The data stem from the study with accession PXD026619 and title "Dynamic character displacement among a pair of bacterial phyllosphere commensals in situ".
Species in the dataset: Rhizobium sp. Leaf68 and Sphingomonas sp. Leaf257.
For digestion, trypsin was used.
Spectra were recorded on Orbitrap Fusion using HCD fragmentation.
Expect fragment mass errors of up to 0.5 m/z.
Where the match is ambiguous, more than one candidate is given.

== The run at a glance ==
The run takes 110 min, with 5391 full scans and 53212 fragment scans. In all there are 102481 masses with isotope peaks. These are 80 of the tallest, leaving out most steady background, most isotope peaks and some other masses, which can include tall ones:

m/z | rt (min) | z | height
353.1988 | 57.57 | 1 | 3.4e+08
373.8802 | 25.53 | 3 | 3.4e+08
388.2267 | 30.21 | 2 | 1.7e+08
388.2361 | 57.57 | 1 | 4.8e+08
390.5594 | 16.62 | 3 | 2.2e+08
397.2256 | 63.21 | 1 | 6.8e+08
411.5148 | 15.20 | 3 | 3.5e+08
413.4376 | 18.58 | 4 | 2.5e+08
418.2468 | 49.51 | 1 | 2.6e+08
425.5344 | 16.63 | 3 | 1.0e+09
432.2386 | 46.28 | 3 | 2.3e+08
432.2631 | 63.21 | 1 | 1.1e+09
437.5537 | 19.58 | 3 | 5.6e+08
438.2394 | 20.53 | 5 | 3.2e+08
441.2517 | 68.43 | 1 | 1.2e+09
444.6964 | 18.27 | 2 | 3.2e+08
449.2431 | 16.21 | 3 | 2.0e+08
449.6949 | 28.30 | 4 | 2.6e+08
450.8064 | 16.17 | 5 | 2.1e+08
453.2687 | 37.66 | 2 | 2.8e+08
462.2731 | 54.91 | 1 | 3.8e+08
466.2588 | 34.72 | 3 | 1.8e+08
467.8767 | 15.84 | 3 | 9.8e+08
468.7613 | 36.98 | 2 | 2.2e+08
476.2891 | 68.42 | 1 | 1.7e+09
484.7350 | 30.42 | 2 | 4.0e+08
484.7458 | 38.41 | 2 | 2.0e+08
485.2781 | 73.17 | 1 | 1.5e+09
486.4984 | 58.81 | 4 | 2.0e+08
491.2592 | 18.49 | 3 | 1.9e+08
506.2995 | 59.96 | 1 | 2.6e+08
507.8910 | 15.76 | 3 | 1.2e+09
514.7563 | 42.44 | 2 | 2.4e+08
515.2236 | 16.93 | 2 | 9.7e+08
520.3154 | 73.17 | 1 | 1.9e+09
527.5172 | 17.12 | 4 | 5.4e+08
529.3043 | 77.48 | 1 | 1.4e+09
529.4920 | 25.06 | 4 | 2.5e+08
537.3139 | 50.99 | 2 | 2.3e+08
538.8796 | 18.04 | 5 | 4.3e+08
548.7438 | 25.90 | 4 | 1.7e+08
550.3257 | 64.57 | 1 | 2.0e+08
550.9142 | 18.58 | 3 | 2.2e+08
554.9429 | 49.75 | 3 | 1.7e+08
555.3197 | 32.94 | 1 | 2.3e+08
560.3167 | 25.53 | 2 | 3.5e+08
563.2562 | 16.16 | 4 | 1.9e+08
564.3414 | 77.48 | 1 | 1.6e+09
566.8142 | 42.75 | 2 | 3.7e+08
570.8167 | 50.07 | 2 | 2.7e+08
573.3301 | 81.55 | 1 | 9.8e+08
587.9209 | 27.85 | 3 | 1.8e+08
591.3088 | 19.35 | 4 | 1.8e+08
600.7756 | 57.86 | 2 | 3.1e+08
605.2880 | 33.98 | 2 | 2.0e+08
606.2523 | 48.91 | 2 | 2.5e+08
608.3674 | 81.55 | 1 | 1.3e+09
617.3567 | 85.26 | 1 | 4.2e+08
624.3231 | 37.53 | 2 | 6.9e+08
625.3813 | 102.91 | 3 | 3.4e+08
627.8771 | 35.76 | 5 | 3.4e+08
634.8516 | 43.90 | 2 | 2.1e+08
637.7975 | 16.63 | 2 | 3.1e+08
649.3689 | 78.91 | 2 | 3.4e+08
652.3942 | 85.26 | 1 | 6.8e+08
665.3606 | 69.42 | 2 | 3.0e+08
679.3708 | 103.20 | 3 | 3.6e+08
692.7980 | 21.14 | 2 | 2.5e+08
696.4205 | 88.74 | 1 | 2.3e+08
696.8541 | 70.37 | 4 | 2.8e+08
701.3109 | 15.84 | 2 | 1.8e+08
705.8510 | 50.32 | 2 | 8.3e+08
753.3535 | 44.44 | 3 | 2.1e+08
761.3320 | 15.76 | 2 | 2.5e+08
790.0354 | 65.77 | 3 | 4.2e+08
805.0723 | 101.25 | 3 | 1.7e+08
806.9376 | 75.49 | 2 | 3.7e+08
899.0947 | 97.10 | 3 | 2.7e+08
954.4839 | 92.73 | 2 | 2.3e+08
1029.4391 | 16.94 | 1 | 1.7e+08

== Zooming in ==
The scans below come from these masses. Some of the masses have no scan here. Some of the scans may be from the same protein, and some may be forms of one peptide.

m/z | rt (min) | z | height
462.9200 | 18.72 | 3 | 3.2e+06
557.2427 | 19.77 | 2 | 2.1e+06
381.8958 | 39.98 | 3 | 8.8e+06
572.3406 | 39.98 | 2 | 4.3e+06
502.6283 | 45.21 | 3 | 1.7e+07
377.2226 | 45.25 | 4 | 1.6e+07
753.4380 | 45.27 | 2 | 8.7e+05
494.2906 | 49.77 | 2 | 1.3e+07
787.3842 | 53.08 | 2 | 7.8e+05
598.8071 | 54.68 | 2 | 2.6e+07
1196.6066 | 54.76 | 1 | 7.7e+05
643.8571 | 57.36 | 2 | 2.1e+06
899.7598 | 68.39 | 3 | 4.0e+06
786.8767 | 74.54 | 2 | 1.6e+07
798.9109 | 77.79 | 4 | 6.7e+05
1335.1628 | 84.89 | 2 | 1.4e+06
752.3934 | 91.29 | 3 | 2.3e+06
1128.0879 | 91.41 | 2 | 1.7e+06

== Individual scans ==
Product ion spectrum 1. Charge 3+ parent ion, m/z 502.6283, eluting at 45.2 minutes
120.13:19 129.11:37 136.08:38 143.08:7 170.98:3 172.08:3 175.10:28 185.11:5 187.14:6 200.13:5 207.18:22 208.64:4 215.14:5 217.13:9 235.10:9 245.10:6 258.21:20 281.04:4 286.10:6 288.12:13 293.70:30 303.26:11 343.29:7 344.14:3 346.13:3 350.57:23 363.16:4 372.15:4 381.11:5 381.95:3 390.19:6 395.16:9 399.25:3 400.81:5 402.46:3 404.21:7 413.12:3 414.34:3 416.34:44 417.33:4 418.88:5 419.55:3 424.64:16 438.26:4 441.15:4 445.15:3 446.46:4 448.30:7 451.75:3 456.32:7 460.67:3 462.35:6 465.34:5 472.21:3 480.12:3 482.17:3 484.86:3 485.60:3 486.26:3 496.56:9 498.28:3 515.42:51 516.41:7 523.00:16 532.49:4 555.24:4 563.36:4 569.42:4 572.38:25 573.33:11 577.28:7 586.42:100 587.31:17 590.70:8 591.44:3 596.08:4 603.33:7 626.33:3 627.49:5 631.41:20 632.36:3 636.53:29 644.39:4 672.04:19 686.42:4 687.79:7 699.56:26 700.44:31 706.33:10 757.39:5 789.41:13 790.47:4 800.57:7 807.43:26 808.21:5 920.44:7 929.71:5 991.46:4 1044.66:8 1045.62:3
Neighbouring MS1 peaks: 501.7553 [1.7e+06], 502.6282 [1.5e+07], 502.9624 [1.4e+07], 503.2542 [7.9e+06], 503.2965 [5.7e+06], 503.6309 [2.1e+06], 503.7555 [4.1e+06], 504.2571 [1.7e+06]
Peptide call: YAKVDETLAVIKR
P(correct): 0.99
From: Biopolymer transporter ExbD (N4G62_08365, A0ABU5LQ42, Sphingomonas sanguinis)
Annotated peaks: 586.42 (y5) | 515.42 (y4) | 416.34 (y3) | 136.08 (imm Y) | 293.70 (y5²⁺) | 636.53 (y11²⁺) | 175.10 (y1) | 807.43 (b7) | 699.56 (y6) | 572.38 (y10²⁺) | 350.57 (y6²⁺) | 207.18 (a2) | 258.21 (y4²⁺) | 672.04 (y12²⁺) | 587.31 (y5 M+1) | 523.00 (y9²⁺) | 424.64 (y11³⁺) | 789.41 (b7-H2O) | 303.26 (y2) | 706.33 (b6) | 395.16 (b7-H2O²⁺) | 235.10 (b2) | 217.13 (b2-H2O) | 1044.66 (y9) | 516.41 (y4 M+1) | 404.21 (b7²⁺) | 577.28 (b5) | 920.44 (b8) | 800.57 (y7) | 462.35 (b4) | 400.81 (y7²⁺) | 929.71 (y8) | 465.34 (y8²⁺) | 991.46 (b9) | 569.42 (y5-NH3) | 417.33 (y3 M+1) | 363.16 (b3) | 790.47 (b7-H2O M+1) | 1045.62 (y9 M+1)

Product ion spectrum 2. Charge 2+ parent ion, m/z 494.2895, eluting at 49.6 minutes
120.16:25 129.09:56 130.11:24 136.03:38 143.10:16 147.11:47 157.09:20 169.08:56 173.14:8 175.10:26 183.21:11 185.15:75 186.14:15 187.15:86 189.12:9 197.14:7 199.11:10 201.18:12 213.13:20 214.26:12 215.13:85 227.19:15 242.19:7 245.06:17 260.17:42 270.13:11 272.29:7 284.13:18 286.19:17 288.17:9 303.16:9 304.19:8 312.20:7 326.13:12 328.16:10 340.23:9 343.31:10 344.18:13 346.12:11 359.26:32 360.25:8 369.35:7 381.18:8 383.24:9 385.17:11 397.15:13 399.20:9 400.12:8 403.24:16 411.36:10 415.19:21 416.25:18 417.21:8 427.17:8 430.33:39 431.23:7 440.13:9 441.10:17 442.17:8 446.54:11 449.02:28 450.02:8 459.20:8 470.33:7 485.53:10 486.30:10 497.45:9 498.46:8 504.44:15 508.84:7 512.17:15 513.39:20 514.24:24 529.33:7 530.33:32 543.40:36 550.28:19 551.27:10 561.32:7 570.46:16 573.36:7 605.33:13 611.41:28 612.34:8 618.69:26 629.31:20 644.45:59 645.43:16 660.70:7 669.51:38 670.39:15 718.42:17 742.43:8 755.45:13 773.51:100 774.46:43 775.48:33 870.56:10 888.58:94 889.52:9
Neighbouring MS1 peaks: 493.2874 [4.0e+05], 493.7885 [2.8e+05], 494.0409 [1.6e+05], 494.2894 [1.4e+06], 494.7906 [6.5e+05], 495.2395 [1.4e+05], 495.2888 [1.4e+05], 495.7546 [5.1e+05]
Peptide call: VDETLAVIK
P(correct): 0.99
From: Biopolymer transporter ExbD (N4G62_08365, A0ABU5LQ42, Sphingomonas sanguinis)
Annotated peaks: 773.51 (y7) | 888.58 (y8) | 187.15 (a2) | 215.13 (b2) | 644.45 (y6) | 129.09 (y1-H2O) | 147.11 (y1) | 774.46 (y7 M+1) | 260.17 (y2) | 430.33 (y4) | 543.40 (y5) | 359.26 (y3) | 629.31 (b6) | 645.43 (y6 M+1) | 755.45 (y7-H2O) | 344.18 (b3) | 326.13 (b3-H2O) | 485.53 (precursor-H2O²⁺) | 870.56 (y8-H2O) | 889.52 (y8 M+1) | 360.25 (y3 M+1) | 427.17 (b4-H2O) | 197.14 (b2-H2O) | 242.19 (y2-H2O) | 431.23 (y4 M+1) | 272.29 (y5²⁺)

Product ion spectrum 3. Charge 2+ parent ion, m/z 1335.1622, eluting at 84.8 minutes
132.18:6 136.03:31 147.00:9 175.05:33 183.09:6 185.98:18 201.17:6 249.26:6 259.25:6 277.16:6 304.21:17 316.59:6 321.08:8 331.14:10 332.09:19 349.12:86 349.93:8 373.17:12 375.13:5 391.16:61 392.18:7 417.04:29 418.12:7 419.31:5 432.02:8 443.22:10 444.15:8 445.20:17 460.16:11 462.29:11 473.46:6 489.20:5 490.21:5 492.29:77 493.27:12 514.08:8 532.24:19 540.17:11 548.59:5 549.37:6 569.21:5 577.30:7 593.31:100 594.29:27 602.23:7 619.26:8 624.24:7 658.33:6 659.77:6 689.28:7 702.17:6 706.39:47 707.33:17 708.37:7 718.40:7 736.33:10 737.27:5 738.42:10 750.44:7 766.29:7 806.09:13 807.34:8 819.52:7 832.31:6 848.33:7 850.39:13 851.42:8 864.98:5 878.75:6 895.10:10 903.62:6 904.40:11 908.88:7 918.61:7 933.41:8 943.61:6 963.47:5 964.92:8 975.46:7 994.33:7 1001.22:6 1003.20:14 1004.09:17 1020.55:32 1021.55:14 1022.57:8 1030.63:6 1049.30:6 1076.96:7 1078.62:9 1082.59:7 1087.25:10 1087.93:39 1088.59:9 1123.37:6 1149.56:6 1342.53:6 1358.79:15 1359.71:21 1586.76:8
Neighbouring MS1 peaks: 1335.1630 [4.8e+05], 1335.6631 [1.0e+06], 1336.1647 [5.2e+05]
Peptide call: no reliable match

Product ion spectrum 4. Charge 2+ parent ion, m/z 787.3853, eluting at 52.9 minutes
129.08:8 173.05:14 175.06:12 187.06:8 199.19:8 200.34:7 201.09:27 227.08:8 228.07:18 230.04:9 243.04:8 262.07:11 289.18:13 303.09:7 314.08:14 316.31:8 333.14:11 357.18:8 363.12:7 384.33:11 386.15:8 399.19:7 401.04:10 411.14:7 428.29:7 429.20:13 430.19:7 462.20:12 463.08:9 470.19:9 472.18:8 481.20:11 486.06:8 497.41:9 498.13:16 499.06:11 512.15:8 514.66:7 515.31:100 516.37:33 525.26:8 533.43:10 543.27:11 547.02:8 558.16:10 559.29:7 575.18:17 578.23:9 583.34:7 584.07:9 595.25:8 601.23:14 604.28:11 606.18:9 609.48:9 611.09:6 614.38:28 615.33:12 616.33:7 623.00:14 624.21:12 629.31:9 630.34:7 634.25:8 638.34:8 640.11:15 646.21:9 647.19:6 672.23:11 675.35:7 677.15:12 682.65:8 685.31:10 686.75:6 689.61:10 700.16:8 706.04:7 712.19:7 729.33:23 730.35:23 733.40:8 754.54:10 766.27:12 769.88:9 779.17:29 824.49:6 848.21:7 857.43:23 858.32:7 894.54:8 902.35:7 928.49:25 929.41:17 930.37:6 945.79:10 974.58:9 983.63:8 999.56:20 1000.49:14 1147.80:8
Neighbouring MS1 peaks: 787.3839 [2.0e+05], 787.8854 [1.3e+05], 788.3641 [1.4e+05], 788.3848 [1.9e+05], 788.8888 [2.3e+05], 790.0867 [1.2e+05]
Peptide call: AELNFAAQDVPENR
P(correct): 0.99
From: Copper resistance protein B (HKX05_16195, A0A7Y7QYD1, Sphingomonas sanguinis)
Annotated peaks: 515.31 (y4) | 516.37 (y4 M+1) | 614.38 (y5) | 201.09 (b2) | 928.49 (y8) | 729.33 (y6) | 857.43 (y7) | 999.56 (y9) | 575.18 (b5) | 929.41 (y8 M+1) | 173.05 (a2) | 1000.49 (y9 M+1) | 314.08 (b3) | 289.18 (y2) | 429.20 (y7²⁺) | 615.33 (y5 M+1) | 175.06 (y1) | 629.31 (b6-NH3) | 646.21 (b6) | 411.14 (b4-NH3) | 428.29 (b4) | 858.32 (y7 M+1)

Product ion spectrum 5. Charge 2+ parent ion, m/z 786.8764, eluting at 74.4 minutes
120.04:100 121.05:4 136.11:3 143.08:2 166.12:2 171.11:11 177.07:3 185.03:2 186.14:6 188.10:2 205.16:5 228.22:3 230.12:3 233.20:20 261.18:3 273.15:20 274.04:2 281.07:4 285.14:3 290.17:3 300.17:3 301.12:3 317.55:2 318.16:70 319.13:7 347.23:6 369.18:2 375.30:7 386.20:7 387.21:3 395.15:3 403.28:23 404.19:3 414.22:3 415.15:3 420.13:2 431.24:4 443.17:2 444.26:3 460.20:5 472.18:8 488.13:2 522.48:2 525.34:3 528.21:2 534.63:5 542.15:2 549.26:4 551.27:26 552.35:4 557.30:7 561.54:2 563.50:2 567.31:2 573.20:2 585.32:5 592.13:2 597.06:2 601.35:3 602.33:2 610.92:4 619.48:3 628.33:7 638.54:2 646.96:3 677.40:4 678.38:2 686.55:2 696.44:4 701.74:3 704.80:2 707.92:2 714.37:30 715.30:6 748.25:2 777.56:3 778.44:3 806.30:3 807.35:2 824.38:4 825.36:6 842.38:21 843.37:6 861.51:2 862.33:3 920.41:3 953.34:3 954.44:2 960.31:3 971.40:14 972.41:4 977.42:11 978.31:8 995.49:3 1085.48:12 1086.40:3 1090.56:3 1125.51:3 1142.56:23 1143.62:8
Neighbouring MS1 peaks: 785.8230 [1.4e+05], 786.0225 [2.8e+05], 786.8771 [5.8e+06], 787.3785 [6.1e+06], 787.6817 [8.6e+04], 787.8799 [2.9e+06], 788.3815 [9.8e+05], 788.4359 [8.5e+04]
Peptide call: LGFIGNEQYRNDF
P(correct): 0.99
From: Biopolymer transporter ExbD (N4G62_08365, A0ABU5LQ42, Sphingomonas sanguinis)
Annotated peaks: 120.04 (imm F) | 318.16 (b3) | 714.37 (y5) | 551.27 (y4) | 403.28 (a4) | 1142.56 (y9) | 842.38 (y6) | 971.40 (y7) | 1085.48 (y8) | 171.11 (b2) | 1143.62 (y9 M+1) | 825.36 (y6-NH3) | 843.37 (y6 M+1) | 715.30 (y5 M+1) | 460.20 (a5) | 585.32 (b6-NH3) | 972.41 (y7 M+1) | 552.35 (y4 M+1) | 431.24 (b4) | 824.38 (y6-H2O) | 281.07 (y2) | 1086.40 (y8 M+1) | 300.17 (b3-H2O) | 1125.51 (y9-NH3) | 290.17 (a3) | 136.11 (imm Y) | 395.15 (y3) | 166.12 (y1) | 143.08 (a2) | 602.33 (b6)

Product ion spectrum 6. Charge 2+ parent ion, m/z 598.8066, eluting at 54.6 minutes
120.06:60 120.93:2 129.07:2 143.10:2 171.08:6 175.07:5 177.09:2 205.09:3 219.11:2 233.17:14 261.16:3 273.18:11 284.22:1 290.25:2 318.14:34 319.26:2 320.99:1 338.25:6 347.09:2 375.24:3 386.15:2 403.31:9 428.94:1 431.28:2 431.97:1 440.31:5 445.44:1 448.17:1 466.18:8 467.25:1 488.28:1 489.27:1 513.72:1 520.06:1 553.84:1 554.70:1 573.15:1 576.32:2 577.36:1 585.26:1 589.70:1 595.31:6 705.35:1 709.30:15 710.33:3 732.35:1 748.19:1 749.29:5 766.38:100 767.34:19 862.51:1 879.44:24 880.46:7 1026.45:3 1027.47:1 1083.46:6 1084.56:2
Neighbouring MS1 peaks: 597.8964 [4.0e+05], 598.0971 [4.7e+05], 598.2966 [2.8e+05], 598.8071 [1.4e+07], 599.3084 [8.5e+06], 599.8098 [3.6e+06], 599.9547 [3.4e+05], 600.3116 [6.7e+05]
Compared with scan 5, this peptide measures about 376.14 Da lighter. Shared peaks include that scan's b2, b3 and b4. Shifted by that mass: scan 5's y4 to 175.07 (y1 here), y5 to 338.25 (y2 here), y6 to 466.18 (y3 here), y7 to 595.31 (y4 here), y8 to 709.30 (y5 here).
Peptide call: LGFIGNEQYR
P(correct): 0.99
From: Biopolymer transporter ExbD (N4G62_08365, A0ABU5LQ42, Sphingomonas sanguinis)
Annotated peaks: 766.38 (y6) | 120.06 (imm F) | 318.14 (b3) | 879.44 (y7) | 767.34 (y6 M+1) | 709.30 (y5) | 403.31 (a4) | 466.18 (y3) | 880.46 (y7 M+1) | 595.31 (y4) | 1083.46 (y9) | 338.25 (y2) | 171.08 (b2) | 440.31 (y7²⁺) | 175.07 (y1) | 749.29 (y6-NH3) | 1026.45 (y8) | 710.33 (y5 M+1) | 431.28 (b4) | 1084.56 (y9 M+1) | 467.25 (y3 M+1) | 1027.47 (y8 M+1)

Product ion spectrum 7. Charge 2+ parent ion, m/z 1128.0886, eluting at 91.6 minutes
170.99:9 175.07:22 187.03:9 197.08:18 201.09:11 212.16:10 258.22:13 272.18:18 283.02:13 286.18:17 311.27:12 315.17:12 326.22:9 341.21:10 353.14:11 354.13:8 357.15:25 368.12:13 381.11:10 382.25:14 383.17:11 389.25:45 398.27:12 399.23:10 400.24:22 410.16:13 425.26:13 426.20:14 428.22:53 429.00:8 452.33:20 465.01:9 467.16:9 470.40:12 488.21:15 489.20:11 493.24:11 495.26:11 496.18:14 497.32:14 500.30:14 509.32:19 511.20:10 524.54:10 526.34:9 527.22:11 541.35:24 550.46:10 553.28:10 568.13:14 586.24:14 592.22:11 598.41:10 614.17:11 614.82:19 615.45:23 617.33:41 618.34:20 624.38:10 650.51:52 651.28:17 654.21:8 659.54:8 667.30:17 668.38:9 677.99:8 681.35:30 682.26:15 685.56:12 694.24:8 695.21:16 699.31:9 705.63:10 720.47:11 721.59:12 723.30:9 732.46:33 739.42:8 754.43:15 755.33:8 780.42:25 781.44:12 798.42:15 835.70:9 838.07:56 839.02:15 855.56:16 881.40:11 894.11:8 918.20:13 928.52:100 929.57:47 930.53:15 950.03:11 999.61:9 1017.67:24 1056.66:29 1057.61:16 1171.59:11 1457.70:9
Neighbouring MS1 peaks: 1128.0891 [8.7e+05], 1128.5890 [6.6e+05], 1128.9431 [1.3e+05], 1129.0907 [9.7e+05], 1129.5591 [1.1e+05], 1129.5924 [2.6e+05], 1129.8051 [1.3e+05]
Peptide call: IGIDAAGTVTWNGAPVDEVTLR
P(correct): 0.99
From: Biopolymer transporter ExbD (N4G62_08365, A0ABU5LQ42, Sphingomonas sanguinis)
Annotated peaks: 928.52 (y8) | 929.57 (y8 M+1) | 389.25 (y3) | 617.33 (y5) | 732.46 (y6) | 681.35 (b8-H2O) | 1056.66 (y10) | 780.42 (b9-H2O) | 541.35 (b6) | 175.07 (y1) | 618.34 (y5 M+1) | 452.33 (b5-H2O) | 1057.61 (y10 M+1) | 682.26 (b8-H2O M+1) | 798.42 (b9) | 488.21 (y4) | 470.40 (b5 or y4-H2O) | 781.44 (b9-H2O M+1) | 881.40 (b10-H2O) | 598.41 (b7) | 399.23 (b4) | 999.61 (y9) | 170.99 (b2) | 699.31 (b8) | 1457.70 (y13)

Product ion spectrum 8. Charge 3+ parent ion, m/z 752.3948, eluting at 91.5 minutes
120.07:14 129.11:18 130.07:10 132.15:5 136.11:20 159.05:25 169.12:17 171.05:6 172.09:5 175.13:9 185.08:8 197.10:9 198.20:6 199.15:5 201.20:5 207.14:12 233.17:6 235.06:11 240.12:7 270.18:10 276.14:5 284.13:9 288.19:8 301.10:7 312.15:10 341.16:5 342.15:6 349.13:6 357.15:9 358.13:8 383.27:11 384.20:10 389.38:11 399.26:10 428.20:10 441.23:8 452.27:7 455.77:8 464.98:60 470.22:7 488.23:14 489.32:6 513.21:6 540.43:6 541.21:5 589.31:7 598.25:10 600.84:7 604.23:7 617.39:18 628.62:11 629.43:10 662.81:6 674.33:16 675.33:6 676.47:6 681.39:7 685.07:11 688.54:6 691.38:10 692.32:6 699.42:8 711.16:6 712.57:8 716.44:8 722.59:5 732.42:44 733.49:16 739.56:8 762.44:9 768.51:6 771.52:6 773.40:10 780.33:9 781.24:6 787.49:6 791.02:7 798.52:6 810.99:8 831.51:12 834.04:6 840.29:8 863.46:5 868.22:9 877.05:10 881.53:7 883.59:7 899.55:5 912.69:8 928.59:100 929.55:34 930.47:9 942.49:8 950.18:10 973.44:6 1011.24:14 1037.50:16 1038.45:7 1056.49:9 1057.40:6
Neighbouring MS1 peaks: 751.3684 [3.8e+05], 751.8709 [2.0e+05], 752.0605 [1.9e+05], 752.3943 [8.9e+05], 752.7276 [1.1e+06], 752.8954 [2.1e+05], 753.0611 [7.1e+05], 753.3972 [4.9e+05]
The same neutral mass as scan 7, in a different charge state and at about the same time. Shared peaks include scan 7's b9, y1, y3, y4, y5, y6, y8 and y10.
Peptide call: IGIDAAGTVTWNGAPVDEVTLR
P(correct): 0.99
From: Biopolymer transporter ExbD (N4G62_08365, A0ABU5LQ42, Sphingomonas sanguinis)
Annotated peaks: 928.59 (y8) | 464.98 (y8²⁺) | 732.42 (y6) | 929.55 (y8 M+1) | 159.05 (imm W) | 617.39 (y5) | 733.49 (y6 M+1) | 488.23 (y4) | 831.51 (y7) | 389.38 (y3) | 399.26 (b4) | 270.18 (y2-H2O) | 598.25 (b7) | 762.44 (b16²⁺) | 175.13 (y1) | 1056.49 (y10) | 284.13 (b3) | 699.42 (b8) | 288.19 (y2) | 470.22 (b5) | 881.53 (b10-H2O) | 452.27 (b5-H2O) | 681.39 (b8-H2O) | 798.52 (b9) | 1057.40 (y10 M+1) | 899.55 (b10)

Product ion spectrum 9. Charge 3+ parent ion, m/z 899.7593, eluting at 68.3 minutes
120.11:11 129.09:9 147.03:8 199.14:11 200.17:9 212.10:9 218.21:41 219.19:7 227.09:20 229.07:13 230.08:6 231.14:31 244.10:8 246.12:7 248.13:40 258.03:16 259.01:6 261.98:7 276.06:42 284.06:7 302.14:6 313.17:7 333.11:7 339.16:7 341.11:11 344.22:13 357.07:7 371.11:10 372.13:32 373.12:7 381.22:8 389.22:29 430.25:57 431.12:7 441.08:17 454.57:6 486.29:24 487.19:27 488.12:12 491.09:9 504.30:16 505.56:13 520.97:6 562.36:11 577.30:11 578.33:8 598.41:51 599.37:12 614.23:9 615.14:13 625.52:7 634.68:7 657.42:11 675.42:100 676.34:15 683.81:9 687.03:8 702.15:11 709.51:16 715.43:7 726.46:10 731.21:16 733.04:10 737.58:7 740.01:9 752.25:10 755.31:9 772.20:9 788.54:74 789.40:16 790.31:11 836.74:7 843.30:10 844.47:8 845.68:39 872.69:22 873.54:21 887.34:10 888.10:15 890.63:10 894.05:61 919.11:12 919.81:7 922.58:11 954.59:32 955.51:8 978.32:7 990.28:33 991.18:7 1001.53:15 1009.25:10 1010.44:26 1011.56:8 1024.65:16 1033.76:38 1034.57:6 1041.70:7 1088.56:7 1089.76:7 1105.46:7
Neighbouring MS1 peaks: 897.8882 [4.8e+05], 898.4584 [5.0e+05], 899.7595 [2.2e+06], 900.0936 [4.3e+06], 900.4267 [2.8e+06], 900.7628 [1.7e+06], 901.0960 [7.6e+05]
Peptide call: QFLDQTAAMN[Deamidated]PEPELHFQPAPDAK via the M+1 peak
P(correct): 0.85
From: Biopolymer transporter ExbD (N4G62_08365, A0ABU5LQ42, Sphingomonas sanguinis)
Annotated peaks: 675.42 (y12²⁺) | 788.54 (y14²⁺) | 430.25 (y4) | 598.41 (y6) | 276.06 (b2) | 218.21 (y2) | 248.13 (a2) | 845.68 (y15²⁺) | 389.22 (b3) | 1010.44 (y9) | 486.29 (b4-H2O) | 504.30 (b4) | 599.37 (y6 M+1) | 562.36 (y10²⁺) | 120.11 (imm F) | 726.46 (y7) | 740.01 (y13²⁺) | 1011.56 (y9 M+1) | 147.03 (y1) | 715.43 (b6-H2O) | 431.12 (y4 M+1) | 333.11 (y3)

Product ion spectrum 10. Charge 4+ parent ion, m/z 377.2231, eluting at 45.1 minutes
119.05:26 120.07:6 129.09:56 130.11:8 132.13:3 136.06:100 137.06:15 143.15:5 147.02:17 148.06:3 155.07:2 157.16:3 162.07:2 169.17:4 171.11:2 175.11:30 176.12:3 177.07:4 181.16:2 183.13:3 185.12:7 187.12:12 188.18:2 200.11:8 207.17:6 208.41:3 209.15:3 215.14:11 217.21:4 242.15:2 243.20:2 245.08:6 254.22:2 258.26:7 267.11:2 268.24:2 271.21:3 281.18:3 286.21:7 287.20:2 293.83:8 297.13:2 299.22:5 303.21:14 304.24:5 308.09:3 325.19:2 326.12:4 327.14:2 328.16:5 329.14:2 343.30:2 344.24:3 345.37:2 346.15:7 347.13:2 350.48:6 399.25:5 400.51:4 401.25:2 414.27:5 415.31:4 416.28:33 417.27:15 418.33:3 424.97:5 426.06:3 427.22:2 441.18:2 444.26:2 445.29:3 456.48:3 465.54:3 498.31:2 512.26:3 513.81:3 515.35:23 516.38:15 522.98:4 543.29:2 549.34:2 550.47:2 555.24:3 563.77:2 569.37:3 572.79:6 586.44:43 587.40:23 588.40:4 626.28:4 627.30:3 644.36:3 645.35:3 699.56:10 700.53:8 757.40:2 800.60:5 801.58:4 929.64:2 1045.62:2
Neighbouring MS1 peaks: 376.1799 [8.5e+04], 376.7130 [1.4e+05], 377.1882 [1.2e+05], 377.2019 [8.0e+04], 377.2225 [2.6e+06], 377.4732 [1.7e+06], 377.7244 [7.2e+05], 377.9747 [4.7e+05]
The same neutral mass as scan 1, at another charge and at about the same time. The peaks in common include scan 1's y1, y2, y3, y4, y5, y6, y7 and y8.
Peptide call: YAKVDETLAVIKR
P(correct): 0.99
From: Biopolymer transporter ExbD (N4G62_08365, A0ABU5LQ42, Sphingomonas sanguinis)
Annotated peaks: 136.06 (imm Y) | 586.44 (y5) | 416.28 (y3) | 175.11 (y1) | 515.35 (y4) | 303.21 (y2) | 699.56 (y6) | 286.21 (y2-NH3) | 346.15 (b3-NH3) | 800.60 (y7) | 399.25 (y3-NH3) | 569.37 (y5-NH3) | 445.29 (b4-NH3) | 498.31 (y4-NH3) | 929.64 (y8)

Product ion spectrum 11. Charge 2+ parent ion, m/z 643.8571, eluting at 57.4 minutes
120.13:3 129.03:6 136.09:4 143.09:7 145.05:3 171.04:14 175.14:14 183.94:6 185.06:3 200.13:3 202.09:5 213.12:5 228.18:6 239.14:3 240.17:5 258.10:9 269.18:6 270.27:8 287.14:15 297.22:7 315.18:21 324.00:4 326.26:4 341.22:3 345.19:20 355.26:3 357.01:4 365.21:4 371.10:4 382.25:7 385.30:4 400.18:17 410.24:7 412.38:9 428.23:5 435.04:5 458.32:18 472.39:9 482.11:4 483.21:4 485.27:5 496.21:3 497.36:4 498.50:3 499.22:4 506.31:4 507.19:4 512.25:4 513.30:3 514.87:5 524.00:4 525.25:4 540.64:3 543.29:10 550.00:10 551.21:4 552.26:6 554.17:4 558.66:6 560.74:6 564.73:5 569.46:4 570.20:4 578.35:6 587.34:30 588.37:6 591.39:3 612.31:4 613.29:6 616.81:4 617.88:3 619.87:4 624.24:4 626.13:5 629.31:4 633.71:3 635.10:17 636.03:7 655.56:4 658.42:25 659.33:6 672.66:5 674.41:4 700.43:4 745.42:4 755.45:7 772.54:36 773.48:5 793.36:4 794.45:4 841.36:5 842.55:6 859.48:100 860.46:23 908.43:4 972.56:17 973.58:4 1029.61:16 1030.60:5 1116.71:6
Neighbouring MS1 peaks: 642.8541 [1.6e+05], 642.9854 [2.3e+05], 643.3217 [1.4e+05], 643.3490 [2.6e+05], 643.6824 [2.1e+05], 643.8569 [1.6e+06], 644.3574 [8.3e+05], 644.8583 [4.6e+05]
Peptide call: IGSGLSNAELGLR
P(correct): 0.99
From: Copper resistance protein B (HKX05_16195, A0A7Y7QYD1, Sphingomonas sanguinis)
Annotated peaks: 859.48 (y8) | 772.54 (y7) | 587.34 (y5) | 658.42 (y6) | 860.46 (y8 M+1) | 315.18 (b4) | 345.19 (y3) | 458.32 (y4) | 635.10 (precursor-H2O²⁺) | 400.18 (a5) | 972.56 (y9) | 1029.61 (y10) | 287.14 (a4) | 171.04 (b2) | 175.14 (y1) | 550.00 (y11-H2O²⁺) | 258.10 (b3) | 143.09 (a2) | 297.22 (b4-H2O) | 410.24 (b5-H2O) | 755.45 (y7-NH3) | 659.33 (y6 M+1) | 588.37 (y5 M+1) | 240.17 (b3-H2O) | 428.23 (b5) | 1030.60 (y10 M+1) | 773.48 (y7 M+1) | 497.36 (b6-H2O) | 629.31 (b7) | 973.58 (y9 M+1) | 700.43 (b8) | 612.31 (b7-NH3)

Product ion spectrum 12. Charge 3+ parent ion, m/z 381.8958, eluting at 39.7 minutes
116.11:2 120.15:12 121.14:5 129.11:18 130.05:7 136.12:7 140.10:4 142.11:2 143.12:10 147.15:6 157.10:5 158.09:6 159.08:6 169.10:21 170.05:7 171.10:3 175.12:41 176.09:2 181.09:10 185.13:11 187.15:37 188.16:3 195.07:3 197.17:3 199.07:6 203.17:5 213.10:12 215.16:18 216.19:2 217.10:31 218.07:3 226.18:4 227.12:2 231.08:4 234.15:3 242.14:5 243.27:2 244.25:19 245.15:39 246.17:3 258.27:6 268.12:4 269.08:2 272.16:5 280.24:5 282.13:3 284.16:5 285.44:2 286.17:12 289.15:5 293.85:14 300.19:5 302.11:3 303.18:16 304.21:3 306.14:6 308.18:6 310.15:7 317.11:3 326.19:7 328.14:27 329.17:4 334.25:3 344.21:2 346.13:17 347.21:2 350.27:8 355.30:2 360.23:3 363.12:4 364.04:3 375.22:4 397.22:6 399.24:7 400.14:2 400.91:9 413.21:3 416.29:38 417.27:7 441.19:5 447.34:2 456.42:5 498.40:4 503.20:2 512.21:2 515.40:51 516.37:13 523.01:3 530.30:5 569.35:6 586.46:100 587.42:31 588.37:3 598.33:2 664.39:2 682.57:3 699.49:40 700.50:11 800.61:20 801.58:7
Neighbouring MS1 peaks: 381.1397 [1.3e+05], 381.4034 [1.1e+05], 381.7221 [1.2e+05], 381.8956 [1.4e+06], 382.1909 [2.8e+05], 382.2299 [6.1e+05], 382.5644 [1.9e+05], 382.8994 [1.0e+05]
Compared with scan 2, this peptide measures about 156.10 Da heavier. Shared peaks include scan 2's b2 and b3. Shifted by that mass: scan 2's y1 to 303.18 (y2 here), y2 to 416.29 (y3 here), y3 to 515.40 (y4 here), y4 to 586.46 (y5 here), y5 to 699.49 (y6 here).
Peptide call: VDETLAVIKR
P(correct): 0.99
From: Biopolymer transporter ExbD (N4G62_08365, A0ABU5LQ42, Sphingomonas sanguinis)
Annotated peaks: 586.46 (y5) | 515.40 (y4) | 175.12 (y1) | 699.49 (y6) | 416.29 (y3) | 187.15 (a2) | 587.42 (y5 M+1) | 800.61 (y7) | 215.16 (b2) | 303.18 (y2) | 293.85 (y5²⁺) | 516.37 (y4 M+1) | 286.17 (y2-NH3) | 700.50 (y6 M+1) | 400.91 (y7²⁺) | 326.19 (b3-H2O) | 801.58 (y7 M+1) | 417.27 (y3 M+1) | 344.21 (b3)

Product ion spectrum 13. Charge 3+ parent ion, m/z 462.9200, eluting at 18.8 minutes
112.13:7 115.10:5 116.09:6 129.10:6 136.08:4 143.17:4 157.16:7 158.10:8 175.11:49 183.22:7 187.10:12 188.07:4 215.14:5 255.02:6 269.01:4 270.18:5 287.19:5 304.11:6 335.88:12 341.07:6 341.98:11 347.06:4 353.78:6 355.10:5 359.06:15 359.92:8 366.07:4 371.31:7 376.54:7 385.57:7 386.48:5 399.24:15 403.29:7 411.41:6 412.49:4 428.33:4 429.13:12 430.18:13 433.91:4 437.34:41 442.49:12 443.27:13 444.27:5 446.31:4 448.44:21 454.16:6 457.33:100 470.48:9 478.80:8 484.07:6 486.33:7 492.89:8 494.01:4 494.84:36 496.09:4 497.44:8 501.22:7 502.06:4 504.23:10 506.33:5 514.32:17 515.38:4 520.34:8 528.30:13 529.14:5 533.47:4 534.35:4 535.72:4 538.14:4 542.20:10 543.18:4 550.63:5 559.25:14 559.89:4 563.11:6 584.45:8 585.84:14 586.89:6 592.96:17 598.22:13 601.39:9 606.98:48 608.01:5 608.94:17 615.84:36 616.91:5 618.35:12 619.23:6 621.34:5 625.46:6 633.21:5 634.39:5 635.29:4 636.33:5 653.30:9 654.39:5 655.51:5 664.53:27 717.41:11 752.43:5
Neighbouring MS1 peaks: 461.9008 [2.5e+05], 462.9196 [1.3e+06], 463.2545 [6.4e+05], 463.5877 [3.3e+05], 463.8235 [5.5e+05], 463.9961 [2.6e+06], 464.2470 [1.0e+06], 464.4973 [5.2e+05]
Peptide call: RLEDRVNTVER
P(correct): 0.99
From: Phage-shock protein (SB4_15695, A0A147IMQ4, Sphingomonas sanguinis)
Annotated peaks: 457.33 (precursor-H2O³⁺) | 175.11 (y1) | 606.98 (b10²⁺) | 437.34 (y7²⁺) | 494.84 (y8²⁺) | 615.84 (y10²⁺) | 514.32 (b4) | 399.24 (b3) | 559.25 (y9²⁺) | 335.88 (b5²⁺) | 442.49 (b7²⁺) | 618.35 (y5) | 717.41 (y6) | 542.20 (b9²⁺) | 504.23 (y4) | 492.89 (b8²⁺) | 158.10 (y1-NH3) | 403.29 (y3) | 304.11 (y2) | 619.23 (y5 M+1) | 270.18 (b2) | 515.38 (b4 M+1)

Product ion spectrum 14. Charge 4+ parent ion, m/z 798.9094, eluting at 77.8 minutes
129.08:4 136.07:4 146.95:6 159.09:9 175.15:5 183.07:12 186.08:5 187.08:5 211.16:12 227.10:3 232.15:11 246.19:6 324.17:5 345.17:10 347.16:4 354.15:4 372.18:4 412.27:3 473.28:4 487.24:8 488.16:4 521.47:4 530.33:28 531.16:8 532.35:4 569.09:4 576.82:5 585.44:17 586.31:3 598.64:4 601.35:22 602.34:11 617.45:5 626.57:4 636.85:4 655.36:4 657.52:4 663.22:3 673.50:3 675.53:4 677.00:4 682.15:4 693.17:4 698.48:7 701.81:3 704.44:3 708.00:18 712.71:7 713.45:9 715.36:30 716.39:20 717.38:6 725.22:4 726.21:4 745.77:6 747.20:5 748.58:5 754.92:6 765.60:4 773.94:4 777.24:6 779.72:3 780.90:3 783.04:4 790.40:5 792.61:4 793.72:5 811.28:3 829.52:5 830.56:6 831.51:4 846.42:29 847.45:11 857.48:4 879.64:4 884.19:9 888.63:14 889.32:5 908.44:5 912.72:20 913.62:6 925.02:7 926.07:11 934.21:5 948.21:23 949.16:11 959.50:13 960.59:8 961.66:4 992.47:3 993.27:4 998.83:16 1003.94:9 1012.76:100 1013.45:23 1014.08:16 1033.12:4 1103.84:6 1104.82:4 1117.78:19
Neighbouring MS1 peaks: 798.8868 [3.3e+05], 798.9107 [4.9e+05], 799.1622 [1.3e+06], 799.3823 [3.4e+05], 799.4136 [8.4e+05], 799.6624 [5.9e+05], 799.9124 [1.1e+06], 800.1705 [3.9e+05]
Peptide call: FRTGNSTIDYIRPSGTGAEPLLMNAGQIGR
P(correct): 0.99
From: Heavy-metal-associated domain-containing protein (N4G62_01125, A0ABU5LL37, Sphingomonas sanguinis)
Annotated peaks: 1012.76 (b19²⁺) | 715.36 (y7) | 846.42 (y8) | 530.33 (y5) | 948.21 (b18²⁺) | 601.35 (y6) | 912.72 (b17²⁺) | 1117.78 (b21²⁺) | 708.00 (b20³⁺) | 585.44 (y11²⁺) | 888.63 (b25³⁺) | 959.50 (y9) | 847.45 (y8 M+1) | 602.34 (y6 M+1) | 232.15 (y2) | 345.17 (y3) | 1003.94 (b19-NH3²⁺ or b19-H2O²⁺) | 884.19 (b16²⁺) | 531.16 (y5 M+1) | 960.59 (y9 M+1) | 175.15 (y1) | 473.28 (y4) | 136.07 (imm Y) | 992.47 (b9)

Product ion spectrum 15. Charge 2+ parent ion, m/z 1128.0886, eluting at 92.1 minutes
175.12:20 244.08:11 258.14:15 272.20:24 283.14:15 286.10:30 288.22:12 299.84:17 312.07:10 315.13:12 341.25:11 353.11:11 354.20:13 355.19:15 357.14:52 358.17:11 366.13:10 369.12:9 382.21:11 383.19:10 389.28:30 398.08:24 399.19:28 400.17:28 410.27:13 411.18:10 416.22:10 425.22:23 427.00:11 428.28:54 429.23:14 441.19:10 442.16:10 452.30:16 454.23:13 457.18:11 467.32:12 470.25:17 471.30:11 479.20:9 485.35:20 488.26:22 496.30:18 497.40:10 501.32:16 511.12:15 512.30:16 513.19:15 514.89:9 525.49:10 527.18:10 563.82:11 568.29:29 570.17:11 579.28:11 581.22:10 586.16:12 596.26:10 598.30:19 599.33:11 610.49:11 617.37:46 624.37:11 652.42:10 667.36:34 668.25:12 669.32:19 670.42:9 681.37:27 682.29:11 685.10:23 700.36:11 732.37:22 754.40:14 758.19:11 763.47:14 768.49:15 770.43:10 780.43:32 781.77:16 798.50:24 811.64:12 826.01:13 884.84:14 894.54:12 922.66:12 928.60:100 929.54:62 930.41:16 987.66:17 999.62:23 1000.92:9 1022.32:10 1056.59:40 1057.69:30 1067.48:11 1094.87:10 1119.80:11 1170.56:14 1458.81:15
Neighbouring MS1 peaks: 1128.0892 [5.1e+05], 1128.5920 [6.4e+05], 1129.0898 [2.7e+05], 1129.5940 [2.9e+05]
The same precursor as scan 7 and at about the same time. Shared peaks include scan 7's y1, y3, y4, y5, y6, y8, y9 and y10.
Peptide call: IGIDAAGTVTWNGAPVDEVTLR
P(correct): 0.99
From: Biopolymer transporter ExbD (N4G62_08365, A0ABU5LQ42, Sphingomonas sanguinis)
Annotated peaks: 928.60 (y8) | 929.54 (y8 M+1) | 617.37 (y5) | 1056.59 (y10) | 780.43 (b9-H2O) | 389.28 (y3) | 1057.69 (y10 M+1) | 399.19 (b4) | 681.37 (b8-H2O) | 798.50 (b9) | 999.62 (y9) | 488.26 (y4) | 732.37 (y6) | 175.12 (y1) | 598.30 (b7) | 470.25 (b5) | 452.30 (b5-H2O) | 1170.56 (y11) | 288.22 (y2) | 682.29 (b8-H2O M+1) | 1067.48 (b11-H2O) | 770.43 (a9)

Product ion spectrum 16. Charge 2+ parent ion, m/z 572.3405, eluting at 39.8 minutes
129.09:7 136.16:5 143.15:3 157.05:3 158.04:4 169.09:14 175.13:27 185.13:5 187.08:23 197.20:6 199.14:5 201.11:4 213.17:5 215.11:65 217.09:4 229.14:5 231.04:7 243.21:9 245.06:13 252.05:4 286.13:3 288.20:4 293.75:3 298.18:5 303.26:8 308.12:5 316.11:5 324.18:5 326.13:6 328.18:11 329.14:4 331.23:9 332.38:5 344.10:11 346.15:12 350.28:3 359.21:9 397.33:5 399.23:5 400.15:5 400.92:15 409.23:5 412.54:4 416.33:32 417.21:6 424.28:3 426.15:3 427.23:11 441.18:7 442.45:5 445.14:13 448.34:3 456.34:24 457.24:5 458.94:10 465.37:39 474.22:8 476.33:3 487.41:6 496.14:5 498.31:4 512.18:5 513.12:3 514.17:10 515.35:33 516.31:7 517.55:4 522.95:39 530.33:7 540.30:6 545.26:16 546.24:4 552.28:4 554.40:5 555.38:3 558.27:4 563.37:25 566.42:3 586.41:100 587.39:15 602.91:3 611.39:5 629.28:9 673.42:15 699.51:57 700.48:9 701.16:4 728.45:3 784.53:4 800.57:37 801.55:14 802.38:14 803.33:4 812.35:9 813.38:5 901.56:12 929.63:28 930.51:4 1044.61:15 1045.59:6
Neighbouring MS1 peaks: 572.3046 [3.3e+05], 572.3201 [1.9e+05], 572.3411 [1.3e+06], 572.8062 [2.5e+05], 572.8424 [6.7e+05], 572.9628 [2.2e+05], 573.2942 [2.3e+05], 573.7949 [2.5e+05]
Same neutral mass as scan 12, at another charge and at about the same time. Recurring here: that scan's y1, y2, y3, y4, y5, y6, y7 and y7²⁺.
Peptide call: VDETLAVIKR
P(correct): 0.99
From: Biopolymer transporter ExbD (N4G62_08365, A0ABU5LQ42, Sphingomonas sanguinis)
Annotated peaks: 586.41 (y5) | 215.11 (b2) | 699.51 (y6) | 522.95 (y9²⁺) | 465.37 (y8²⁺) | 800.57 (y7) | 515.35 (y4) | 416.33 (y3) | 929.63 (y8) | 175.13 (y1) | 563.37 (precursor-H2O²⁺) | 456.34 (y8-H2O²⁺) | 187.08 (a2) | 1044.61 (y9) | 587.39 (y5 M+1) | 400.92 (y7²⁺) | 801.55 (y7 M+1) | 445.14 (b4) | 344.10 (b3) | 427.23 (b4-H2O) | 700.48 (y6 M+1) | 629.28 (b6) | 303.26 (y2) | 530.33 (a5) | 516.31 (y4 M+1) | 326.13 (b3-H2O) | 1045.59 (y9 M+1) | 197.20 (b2-H2O) | 540.30 (b5-H2O) | 611.39 (b6-H2O) | 316.11 (a3) | 930.51 (y8 M+1) | 498.31 (y4-NH3) | 558.27 (b5) | 728.45 (b7)

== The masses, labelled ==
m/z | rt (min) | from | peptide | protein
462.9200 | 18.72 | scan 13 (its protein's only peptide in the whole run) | RLEDRVNTVER | Phage-shock protein (A0A147IMQ4) (rests on one peptide)
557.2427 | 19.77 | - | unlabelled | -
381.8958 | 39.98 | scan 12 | VDETLAVIKR | Biopolymer transporter ExbD (A0ABU5LQ42)
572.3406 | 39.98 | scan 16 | VDETLAVIKR | Biopolymer transporter ExbD (A0ABU5LQ42)
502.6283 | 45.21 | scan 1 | YAKVDETLAVIKR | Biopolymer transporter ExbD (A0ABU5LQ42)
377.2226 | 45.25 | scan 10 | YAKVDETLAVIKR | Biopolymer transporter ExbD (A0ABU5LQ42)
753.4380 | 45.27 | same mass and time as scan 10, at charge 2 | YAKVDETLAVIKR | Biopolymer transporter ExbD (A0ABU5LQ42)
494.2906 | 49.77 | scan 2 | VDETLAVIK | Biopolymer transporter ExbD (A0ABU5LQ42)
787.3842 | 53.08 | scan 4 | AELNFAAQDVPENR | Copper resistance protein B (A0A7Y7QYD1)
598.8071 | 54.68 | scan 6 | LGFIGNEQYR | Biopolymer transporter ExbD (A0ABU5LQ42)
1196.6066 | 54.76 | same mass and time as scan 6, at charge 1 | LGFIGNEQYR | Biopolymer transporter ExbD (A0ABU5LQ42)
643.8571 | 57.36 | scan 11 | IGSGLSNAELGLR | Copper resistance protein B (A0A7Y7QYD1)
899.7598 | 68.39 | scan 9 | QFLDQTAAMN[Deamidated]PEPELHFQPAPDAK via the M+1 peak | Biopolymer transporter ExbD (A0ABU5LQ42)
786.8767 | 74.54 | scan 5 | LGFIGNEQYRNDF | Biopolymer transporter ExbD (A0ABU5LQ42)
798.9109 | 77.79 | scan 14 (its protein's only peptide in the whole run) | FRTGNSTIDYIRPSGTGAEPLLMNAGQIGR | Heavy-metal-associated domain-containing protein (A0ABU5LL37) (rests on one peptide)
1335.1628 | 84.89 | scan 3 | unlabelled | -
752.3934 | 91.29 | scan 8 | IGIDAAGTVTWNGAPVDEVTLR | Biopolymer transporter ExbD (A0ABU5LQ42)
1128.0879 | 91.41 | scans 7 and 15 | IGIDAAGTVTWNGAPVDEVTLR | Biopolymer transporter ExbD (A0ABU5LQ42)

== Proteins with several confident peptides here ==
- Scans 1, 2, 5, 6, 7, 8, 9, 10, 12, 15 and 16: 7 peptides of Biopolymer transporter ExbD (N4G62_08365, A0ABU5LQ42, Sphingomonas sanguinis). These scans cover residues 65-123 and 129-141 of its 141 residues.
- Scans 4 and 11: 2 peptides of Copper resistance protein B (HKX05_16195, A0A7Y7QYD1, Sphingomonas sanguinis). These scans cover residues 356-382 of its 430 residues.